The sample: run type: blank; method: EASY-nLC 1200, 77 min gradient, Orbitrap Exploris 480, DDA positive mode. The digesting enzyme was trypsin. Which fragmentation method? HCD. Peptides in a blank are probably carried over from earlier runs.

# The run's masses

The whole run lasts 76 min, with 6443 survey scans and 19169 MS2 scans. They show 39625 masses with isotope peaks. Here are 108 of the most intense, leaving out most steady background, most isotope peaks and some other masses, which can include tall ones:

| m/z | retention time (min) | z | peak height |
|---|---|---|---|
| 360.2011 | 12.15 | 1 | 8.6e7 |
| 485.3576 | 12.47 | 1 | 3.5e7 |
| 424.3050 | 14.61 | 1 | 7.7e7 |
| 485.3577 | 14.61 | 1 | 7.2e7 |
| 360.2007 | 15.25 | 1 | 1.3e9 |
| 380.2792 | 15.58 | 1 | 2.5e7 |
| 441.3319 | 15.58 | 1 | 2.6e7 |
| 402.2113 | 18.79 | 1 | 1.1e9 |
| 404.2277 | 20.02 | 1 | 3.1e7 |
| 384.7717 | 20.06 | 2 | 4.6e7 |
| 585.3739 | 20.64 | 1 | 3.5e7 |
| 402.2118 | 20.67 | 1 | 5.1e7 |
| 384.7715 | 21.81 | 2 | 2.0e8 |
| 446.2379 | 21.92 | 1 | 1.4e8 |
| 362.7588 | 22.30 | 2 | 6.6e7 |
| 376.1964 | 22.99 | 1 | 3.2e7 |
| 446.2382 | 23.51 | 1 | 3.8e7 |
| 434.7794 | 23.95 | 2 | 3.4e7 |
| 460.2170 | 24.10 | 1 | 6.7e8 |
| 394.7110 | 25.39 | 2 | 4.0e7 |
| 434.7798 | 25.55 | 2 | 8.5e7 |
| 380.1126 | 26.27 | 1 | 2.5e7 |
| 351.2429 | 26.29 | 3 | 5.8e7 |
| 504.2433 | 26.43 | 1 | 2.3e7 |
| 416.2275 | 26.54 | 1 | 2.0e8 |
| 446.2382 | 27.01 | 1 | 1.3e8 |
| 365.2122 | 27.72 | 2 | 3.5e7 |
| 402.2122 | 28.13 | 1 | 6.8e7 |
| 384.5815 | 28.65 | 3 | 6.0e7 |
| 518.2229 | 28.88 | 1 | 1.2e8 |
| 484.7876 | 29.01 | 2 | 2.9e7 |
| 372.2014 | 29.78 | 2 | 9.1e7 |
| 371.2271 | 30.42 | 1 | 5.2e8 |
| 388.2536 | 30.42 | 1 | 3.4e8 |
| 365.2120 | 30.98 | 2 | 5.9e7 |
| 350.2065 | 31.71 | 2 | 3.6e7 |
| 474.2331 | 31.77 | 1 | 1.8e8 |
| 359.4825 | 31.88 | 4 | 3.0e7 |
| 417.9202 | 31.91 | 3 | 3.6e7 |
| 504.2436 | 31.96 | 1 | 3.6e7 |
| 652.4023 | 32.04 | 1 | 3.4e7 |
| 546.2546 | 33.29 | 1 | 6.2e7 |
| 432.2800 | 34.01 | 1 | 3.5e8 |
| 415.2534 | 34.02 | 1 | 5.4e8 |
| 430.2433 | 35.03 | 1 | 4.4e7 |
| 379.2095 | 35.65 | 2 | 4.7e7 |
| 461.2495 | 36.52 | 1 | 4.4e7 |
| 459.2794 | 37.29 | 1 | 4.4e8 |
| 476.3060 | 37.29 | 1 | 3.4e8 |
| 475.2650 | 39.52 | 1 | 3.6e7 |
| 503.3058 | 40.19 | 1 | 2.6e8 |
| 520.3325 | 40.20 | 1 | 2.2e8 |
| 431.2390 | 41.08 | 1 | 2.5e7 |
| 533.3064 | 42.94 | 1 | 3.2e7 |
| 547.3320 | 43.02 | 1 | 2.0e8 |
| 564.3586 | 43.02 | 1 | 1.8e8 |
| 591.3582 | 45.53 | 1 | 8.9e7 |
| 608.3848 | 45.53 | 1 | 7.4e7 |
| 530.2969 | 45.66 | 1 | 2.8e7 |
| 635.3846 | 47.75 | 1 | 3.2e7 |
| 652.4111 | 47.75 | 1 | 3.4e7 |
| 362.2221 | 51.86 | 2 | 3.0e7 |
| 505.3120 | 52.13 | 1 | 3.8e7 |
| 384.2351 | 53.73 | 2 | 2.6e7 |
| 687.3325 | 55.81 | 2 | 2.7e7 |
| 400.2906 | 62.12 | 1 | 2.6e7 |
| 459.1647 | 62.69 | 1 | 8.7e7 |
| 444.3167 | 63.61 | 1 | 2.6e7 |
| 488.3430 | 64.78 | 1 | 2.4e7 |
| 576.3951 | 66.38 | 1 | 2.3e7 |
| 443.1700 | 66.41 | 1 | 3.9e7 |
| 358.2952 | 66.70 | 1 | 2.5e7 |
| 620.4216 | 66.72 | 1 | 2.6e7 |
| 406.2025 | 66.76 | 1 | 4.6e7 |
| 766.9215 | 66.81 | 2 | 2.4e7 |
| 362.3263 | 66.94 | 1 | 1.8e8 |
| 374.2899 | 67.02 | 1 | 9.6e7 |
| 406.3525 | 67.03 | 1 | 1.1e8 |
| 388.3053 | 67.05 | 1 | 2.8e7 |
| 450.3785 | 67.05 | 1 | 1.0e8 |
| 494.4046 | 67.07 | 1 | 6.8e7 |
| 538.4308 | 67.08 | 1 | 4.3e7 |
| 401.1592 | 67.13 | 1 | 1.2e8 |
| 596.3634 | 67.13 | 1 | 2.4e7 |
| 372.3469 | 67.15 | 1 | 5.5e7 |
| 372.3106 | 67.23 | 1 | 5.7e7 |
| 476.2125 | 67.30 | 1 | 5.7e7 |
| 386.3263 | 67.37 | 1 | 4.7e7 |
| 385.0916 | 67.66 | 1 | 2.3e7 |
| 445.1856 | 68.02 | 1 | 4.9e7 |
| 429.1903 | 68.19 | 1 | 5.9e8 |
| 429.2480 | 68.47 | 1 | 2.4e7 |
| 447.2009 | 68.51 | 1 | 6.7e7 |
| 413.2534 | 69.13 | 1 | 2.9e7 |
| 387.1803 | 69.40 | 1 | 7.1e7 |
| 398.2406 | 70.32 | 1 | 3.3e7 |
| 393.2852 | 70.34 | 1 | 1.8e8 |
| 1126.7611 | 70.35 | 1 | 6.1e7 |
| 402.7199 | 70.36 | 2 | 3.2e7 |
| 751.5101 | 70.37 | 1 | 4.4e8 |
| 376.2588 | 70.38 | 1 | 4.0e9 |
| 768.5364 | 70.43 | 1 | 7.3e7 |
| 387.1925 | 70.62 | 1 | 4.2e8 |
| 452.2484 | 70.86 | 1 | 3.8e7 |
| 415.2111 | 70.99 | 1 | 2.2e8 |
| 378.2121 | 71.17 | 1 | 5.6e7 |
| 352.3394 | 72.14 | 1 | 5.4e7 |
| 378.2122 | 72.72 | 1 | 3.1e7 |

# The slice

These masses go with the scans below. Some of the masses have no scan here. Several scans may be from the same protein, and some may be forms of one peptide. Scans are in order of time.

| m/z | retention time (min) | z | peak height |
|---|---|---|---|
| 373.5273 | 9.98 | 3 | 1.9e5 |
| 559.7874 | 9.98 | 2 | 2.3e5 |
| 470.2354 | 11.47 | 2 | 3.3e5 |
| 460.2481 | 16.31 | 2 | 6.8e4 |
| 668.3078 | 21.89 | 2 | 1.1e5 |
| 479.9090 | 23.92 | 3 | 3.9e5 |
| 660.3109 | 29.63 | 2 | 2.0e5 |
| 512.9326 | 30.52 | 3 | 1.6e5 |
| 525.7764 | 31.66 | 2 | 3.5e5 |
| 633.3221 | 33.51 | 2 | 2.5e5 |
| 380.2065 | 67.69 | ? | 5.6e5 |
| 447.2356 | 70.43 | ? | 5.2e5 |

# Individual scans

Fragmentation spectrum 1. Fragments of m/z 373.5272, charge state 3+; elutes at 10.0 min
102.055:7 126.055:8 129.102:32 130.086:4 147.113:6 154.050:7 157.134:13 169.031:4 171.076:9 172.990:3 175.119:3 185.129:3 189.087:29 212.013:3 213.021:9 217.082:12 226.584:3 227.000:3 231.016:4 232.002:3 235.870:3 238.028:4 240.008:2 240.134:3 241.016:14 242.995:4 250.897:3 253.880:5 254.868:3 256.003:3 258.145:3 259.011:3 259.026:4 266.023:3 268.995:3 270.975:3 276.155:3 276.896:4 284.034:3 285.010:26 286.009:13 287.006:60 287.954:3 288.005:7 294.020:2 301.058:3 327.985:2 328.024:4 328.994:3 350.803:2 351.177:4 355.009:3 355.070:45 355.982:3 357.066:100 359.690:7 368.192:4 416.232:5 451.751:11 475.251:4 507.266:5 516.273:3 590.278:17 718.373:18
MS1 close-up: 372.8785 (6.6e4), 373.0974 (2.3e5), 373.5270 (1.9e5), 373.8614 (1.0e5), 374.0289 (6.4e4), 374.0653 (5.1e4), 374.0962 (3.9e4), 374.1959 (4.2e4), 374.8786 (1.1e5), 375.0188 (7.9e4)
Sequences that fit:
  SEALKDAQEK - 99%
Assignments: 129.10 [y1-H2O], 189.09 [a2], 718.37 [y6], 590.28 [y5], 217.08 [b2], 451.75 [y8 2+], 359.69 [y6 2+], 102.06 [imm. E], 147.11 [y1], 507.27 [y9-H2O 2+], 416.23 [y7 2+], 130.09 [y1-NH3], 351.18 [y6-NH3 2+], 475.25 [y4], 516.27 [y9 2+], 258.15 [y2-H2O], 276.16 [y2]

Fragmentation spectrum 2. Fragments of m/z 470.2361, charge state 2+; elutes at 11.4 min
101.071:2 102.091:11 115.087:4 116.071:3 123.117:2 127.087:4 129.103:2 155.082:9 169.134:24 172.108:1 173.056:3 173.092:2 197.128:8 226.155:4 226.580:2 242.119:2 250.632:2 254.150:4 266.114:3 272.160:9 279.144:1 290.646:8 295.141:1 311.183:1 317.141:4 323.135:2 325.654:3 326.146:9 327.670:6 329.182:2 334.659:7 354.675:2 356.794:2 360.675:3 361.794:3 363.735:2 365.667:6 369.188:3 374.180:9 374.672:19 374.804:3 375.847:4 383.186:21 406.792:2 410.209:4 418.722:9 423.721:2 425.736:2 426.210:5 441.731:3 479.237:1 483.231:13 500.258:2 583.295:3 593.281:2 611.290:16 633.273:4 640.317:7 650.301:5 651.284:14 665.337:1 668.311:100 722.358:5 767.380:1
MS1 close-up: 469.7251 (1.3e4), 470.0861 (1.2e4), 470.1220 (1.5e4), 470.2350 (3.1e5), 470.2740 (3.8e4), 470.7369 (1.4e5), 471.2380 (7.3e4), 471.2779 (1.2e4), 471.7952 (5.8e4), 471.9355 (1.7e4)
Sequences that fit:
  GPRGDQGPVG - 99%
Assignments: 668.31 [b7], 169.13 [internal PV-CO], 383.19 [b8 2+], 374.67 [b8-NH3 2+], 611.29 [b6], 651.28 [b7-NH3], 483.23 [b5], 326.15 [b7-NH3 2+], 374.18 [b8-H2O 2+], 155.08 [b2], 272.16 [y3], 197.13 [internal PV], 640.32 [a7], 334.66 [b7 2+], 650.30 [b7-H2O], 426.21 [internal PRGD], 127.09 [a2], 254.15 [y3-H2O], 325.65 [b7-H2O 2+], 173.06 [internal GD], 583.30 [a6], 593.28 [b6-H2O], 329.18 [y4], 101.07 [imm. Q], 242.12 [b5 2+], 767.38 [y8-H2O], 311.18 [b3]

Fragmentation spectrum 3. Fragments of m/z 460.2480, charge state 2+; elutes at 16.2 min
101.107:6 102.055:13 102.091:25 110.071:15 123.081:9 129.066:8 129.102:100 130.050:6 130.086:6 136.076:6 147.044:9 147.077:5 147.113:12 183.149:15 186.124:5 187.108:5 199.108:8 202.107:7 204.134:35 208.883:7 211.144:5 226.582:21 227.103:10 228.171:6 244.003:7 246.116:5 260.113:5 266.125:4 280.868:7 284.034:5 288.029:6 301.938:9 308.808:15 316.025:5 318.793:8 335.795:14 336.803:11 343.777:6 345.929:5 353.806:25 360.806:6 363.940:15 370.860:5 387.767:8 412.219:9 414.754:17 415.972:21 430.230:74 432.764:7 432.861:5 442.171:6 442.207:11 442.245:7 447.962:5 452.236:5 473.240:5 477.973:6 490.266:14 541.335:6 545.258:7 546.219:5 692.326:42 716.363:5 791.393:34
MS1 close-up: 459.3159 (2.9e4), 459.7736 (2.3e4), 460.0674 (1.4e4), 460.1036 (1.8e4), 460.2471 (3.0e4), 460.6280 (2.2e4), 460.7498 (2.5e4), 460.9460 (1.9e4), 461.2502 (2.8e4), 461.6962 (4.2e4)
Sequences that fit:
  KVFDPEGK - 99%
Assignments: 129.10 [y1-H2O], 430.23 [y4], 692.33 [y6], 204.13 [y2], 791.39 [y7], 490.27 [b4], 102.06 [imm. E], 147.11 [y1], 412.22 [y4-H2O], 545.26 [y5], 101.11 [a1], 130.09 [y1-NH3], 228.17 [b2], 716.36 [b6], 473.24 [b4-NH3], 211.14 [b2-NH3], 187.11 [y2-NH3], 186.12 [y2-H2O]

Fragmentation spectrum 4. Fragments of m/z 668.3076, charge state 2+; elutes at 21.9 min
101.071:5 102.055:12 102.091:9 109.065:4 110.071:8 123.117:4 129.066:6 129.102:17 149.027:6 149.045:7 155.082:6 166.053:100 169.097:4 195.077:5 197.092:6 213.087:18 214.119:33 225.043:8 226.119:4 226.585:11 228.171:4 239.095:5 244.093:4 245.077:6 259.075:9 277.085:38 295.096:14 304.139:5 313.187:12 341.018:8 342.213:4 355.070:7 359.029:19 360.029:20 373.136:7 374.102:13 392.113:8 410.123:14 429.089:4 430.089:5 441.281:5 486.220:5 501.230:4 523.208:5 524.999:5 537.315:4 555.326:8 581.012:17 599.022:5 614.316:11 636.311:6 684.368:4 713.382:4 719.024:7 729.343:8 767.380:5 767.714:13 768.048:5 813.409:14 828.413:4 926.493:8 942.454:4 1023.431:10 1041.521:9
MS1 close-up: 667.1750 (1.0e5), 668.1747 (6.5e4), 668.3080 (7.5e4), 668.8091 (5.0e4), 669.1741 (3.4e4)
Sequences that fit:
  VNVKNEEIDEM(ox) - 99%
Assignments: 166.05 [y1], 277.09 [y2-H2O], 214.12 [b2], 813.41 [b7], 295.10 [y2], 410.12 [y3], 102.06 [imm. E], 313.19 [b3], 1023.43 [y8], 1041.52 [b9], 555.33 [b5], 392.11 [y3-H2O], 926.49 [b8], 373.14 [internal NEE], 197.09 [b2-NH3], 636.31 [parent-CH4SO 2+], 245.08 [internal DE], 523.21 [y4], 486.22 [internal NEEI], 441.28 [b4], 537.32 [b5-H2O], 228.17 [internal VK], 244.09 [internal NE], 684.37 [b6], 501.23 [internal KNEE], 342.21 [internal NVK]

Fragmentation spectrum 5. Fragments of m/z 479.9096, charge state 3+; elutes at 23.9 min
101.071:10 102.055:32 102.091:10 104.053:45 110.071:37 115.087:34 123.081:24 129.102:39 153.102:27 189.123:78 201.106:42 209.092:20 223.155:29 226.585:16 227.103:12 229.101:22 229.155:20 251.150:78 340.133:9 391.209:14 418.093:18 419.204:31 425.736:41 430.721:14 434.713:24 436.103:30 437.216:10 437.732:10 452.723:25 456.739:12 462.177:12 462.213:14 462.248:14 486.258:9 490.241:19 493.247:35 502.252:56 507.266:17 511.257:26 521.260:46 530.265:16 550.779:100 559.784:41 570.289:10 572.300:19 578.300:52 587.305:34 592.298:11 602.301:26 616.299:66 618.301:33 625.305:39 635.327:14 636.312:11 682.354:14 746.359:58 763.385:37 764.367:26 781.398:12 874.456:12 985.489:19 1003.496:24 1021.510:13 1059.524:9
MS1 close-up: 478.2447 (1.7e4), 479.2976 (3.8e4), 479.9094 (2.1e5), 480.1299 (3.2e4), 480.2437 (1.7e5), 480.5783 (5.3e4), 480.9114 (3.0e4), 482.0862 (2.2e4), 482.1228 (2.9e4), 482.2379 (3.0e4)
Sequences that fit:
  EGIHAQQKEPMIG - 99%
Assignments: 550.78 [b10-H2O 2+], 189.12 [y2], 251.15 [internal IH], 616.30 [b11-H2O 2+], 746.36 [b7-H2O], 502.25 [b9-H2O 2+], 104.05 [imm. M], 201.11 [internal PM-CO], 559.78 [b10 2+], 625.31 [b11 2+], 110.07 [imm. H], 618.30 [b6-H2O], 102.06 [a1], 419.20 [b4-H2O], 223.16 [internal IH-CO], 511.26 [b9 2+], 764.37 [b7], 1003.50 [b9-H2O], 229.10 [internal PM], 209.09 [internal EP-H2O], 490.24 [b5-H2O], 1021.51 [b9], 227.10 [internal EP], 456.74 [y8-H2O 2+], 874.46 [b8-H2O], 636.31 [b6], 437.73 [b8-H2O 2+], 101.07 [imm. Q], 437.22 [b4]

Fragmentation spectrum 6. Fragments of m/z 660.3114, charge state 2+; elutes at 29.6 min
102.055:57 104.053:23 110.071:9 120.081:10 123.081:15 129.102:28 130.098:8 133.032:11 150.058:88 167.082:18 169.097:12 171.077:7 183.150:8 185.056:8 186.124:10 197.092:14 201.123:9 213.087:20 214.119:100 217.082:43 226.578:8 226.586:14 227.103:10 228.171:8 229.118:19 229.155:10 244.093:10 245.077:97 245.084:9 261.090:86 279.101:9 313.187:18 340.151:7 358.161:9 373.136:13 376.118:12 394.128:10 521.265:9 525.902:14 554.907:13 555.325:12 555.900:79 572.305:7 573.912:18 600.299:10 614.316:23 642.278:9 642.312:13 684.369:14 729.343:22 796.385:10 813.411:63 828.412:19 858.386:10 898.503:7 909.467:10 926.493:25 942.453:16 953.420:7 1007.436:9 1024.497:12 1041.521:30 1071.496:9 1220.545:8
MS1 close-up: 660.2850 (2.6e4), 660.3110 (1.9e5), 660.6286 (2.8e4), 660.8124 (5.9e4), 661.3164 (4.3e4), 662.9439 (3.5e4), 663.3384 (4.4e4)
Relative to scan 4, this peptide measures about 15.99 Da lighter. The peaks in common include that scan's b2, b3, b5, b6, b7, b8 and b9. Moved by the same mass: scan 4's y1 to 150.06, y2 to 279.10, y3 to 394.13, y8 to 1007.44.
Sequences that fit:
  VNVKNEEIDEM - 99%
Assignments: 214.12 [b2], 245.08 [internal DE], 150.06 [y1], 261.09 [y2-H2O], 813.41 [b7], 102.06 [imm. E], 217.08 [internal DE-CO], 1041.52 [b9], 926.49 [b8], 104.05 [imm. M], 229.12 [internal ID], 313.19 [b3], 684.37 [b6], 197.09 [b2-NH3], 373.14 [internal NEE], 376.12 [y3-H2O], 555.33 [b5], 1024.50 [b9-NH3], 186.12 [a2], 244.09 [internal NE], 796.39 [b7-NH3], 394.13 [y3], 909.47 [b8-NH3], 1007.44 [y8], 279.10 [y2], 521.27 [b9 2+], 358.16 [internal EID], 201.12 [internal ID-CO], 1220.55 [y10], 228.17 [internal VK], 340.15 [internal EID-H2O], 898.50 [a8]

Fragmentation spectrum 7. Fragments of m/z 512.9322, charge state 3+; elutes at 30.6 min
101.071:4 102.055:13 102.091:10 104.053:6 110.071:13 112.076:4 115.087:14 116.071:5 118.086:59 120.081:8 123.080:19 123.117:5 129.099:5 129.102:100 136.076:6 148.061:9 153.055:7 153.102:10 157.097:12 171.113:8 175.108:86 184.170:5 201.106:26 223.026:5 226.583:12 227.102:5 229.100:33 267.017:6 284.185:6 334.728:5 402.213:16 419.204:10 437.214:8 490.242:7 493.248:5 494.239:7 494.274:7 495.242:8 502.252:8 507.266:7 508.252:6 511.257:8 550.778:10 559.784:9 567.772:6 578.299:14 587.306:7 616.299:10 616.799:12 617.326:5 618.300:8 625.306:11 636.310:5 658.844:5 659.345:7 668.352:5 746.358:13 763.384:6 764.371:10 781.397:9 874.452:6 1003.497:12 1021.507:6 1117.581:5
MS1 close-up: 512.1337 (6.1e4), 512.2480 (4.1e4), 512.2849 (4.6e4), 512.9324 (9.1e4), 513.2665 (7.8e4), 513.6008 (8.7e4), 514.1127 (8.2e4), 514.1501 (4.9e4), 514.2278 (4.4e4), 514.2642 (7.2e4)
Relative to scan 5, the neutral mass is about 99.07 Da heavier. The peaks in common include that scan's b4, b6, b7, b9, b9 2+, b10 2+ and b11 2+.
Sequences that fit:
  EGIHAQQKEPMIGV - 99%
Assignments: 175.11 [y2], 118.09 [y1], 229.10 [internal PM], 201.11 [internal PM-CO], 746.36 [b7-H2O], 110.07 [imm. H], 102.06 [a1], 616.80 [b11-H2O 2+ M+1], 157.10 [y2-H2O], 1003.50 [b9-H2O], 625.31 [b11 2+], 550.78 [b10-H2O 2+], 616.30 [b11-H2O 2+], 419.20 [b4-H2O], 764.37 [b7], 559.78 [b10 2+], 437.21 [b4], 171.11 [internal GI], 502.25 [b9-H2O 2+], 511.26 [b9 2+], 618.30 [b6-H2O], 490.24 [b5-H2O], 104.05 [imm. M], 874.45 [b8-H2O], 508.25 [b5], 1021.51 [b9], 636.31 [b6], 227.10 [internal EP], 101.07 [imm. Q]

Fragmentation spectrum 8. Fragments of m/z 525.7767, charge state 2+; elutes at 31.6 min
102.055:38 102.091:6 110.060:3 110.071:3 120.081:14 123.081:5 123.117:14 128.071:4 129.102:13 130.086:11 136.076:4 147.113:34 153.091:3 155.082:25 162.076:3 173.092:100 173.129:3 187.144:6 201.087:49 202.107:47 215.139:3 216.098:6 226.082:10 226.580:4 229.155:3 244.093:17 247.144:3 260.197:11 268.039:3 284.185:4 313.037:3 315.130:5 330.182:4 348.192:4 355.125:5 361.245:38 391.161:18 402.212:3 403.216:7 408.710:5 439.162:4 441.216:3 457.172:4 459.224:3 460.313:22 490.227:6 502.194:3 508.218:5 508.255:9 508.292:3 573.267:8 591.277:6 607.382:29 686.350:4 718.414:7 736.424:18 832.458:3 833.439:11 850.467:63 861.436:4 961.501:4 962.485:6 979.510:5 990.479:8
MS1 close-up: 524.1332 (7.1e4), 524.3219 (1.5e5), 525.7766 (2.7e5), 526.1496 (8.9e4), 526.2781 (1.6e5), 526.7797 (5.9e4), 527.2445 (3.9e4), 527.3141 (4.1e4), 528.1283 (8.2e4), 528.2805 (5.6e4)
Sequences that fit:
  AENEFVTIK - 99%
Assignments: 173.09 [a2], 850.47 [y7], 201.09 [b2], 102.06 [imm. E], 361.25 [y3], 147.11 [y1], 607.38 [y5], 460.31 [y4], 736.42 [y6], 391.16 [internal NEF], 244.09 [internal EN], 120.08 [imm. F], 129.10 [y1-H2O], 130.09 [y1-NH3], 833.44 [y7-NH3], 260.20 [y2], 226.08 [internal EN-H2O], 718.41 [y6-H2O], 962.49 [y8-NH3], 490.23 [internal NEFV], 216.10 [internal EN-CO], 187.14 [internal TI-CO], 979.51 [y8], 315.13 [b3], 348.19 [internal FVT], 330.18 [internal FVT-H2O], 961.50 [y8-H2O], 832.46 [y7-H2O], 215.14 [internal TI], 247.14 [internal FV]

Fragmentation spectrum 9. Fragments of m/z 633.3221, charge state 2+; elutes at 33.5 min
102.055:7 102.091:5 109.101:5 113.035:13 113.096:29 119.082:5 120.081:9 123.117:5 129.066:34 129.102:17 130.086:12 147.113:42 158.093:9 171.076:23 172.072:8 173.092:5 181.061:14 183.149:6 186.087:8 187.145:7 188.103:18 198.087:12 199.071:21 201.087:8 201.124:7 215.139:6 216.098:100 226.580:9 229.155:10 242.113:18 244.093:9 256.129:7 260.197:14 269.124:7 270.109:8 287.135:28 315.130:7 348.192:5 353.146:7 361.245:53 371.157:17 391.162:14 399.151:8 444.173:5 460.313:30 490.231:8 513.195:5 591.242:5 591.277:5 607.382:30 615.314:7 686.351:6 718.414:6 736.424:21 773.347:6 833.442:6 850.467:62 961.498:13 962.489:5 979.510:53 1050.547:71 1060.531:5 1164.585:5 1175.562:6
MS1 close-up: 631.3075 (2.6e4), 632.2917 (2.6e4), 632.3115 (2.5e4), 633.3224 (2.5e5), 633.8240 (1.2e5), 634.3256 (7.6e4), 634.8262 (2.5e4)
Compared with scan 8, this peptide measures about 215.09 Da heavier. Recurring here: scan 8's y1, y2, y3, y4, y5, y6, y7 and y8.
Sequences that fit:
  TNAENEFVTIK - 99%
Assignments: 216.10 [b2], 1050.55 [y9], 850.47 [y7], 979.51 [y8], 361.25 [y3], 147.11 [y1], 607.38 [y5], 460.31 [y4], 287.14 [b3], 199.07 [b2-NH3], 736.42 [y6], 188.10 [a2], 129.10 [y1-H2O], 260.20 [y2], 391.16 [internal NEF], 961.50 [y8-H2O], 130.09 [y1-NH3], 198.09 [b2-H2O], 244.09 [internal EN], 158.09 [internal NA-CO], 120.08 [imm. F], 270.11 [b3-NH3], 186.09 [internal NA], 399.15 [b4-NH3], 201.09 [internal AE], 490.23 [internal NEFV], 315.13 [internal NAE], 201.12 [internal VT], 102.06 [imm. E], 187.15 [internal TI-CO], 269.12 [b3-H2O], 718.41 [y6-H2O], 215.14 [internal TI], 833.44 [y7-NH3], 962.49 [y8-NH3], 348.19 [internal FVT], 513.20 [b5-NH3], 173.09 [internal AE-CO], 1164.59 [y10], 444.17 [internal AENE]

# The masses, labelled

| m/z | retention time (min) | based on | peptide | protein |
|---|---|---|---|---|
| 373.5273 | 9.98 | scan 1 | SEALKDAQEK | TPM1 (or a close relative) |
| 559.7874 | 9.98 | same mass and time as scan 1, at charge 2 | SEALKDAQEK | TPM1 (or a close relative) |
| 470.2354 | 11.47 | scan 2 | GPRGDQGPVG | COL1A2 |
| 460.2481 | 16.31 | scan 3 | KVFDPEGK | MYL2 |
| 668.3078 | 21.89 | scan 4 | VNVKNEEIDEM(ox) | MYL2 |
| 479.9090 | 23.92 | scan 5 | EGIHAQQKEPMIG | CSN1S1 of Bos taurus, a contaminant |
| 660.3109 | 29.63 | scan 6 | VNVKNEEIDEM | MYL2 |
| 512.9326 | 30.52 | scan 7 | EGIHAQQKEPMIGV | CSN1S1 of Bos taurus, a contaminant |
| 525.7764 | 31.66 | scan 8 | AENEFVTIK | KRT1 (or a close relative), a contaminant |
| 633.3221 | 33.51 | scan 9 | TNAENEFVTIK | KRT1 (or a close relative), a contaminant |
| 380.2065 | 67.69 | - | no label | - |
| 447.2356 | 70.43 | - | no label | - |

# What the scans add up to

- Scans 3, 4 and 6: 2 peptides of Myosin regulatory light chain 2, ventricular/cardiac muscle isoform (MYL2, P10916). These scans cover residues 59-69 and 104-111 of its 166 residues.
- Scans 5 and 7: 2 peptides of Alpha-S1-casein (CSN1S1, P02662, Bos taurus), a common contaminant. These scans cover residues 140-153 of its 214 residues.
- Scans 8 and 9: 2 peptides of Keratin, type II cytoskeletal 1 (KRT1, P04264), a common contaminant. These scans cover residues 278-288 of its 644 residues. 1 of the peptides could also come from a close relative.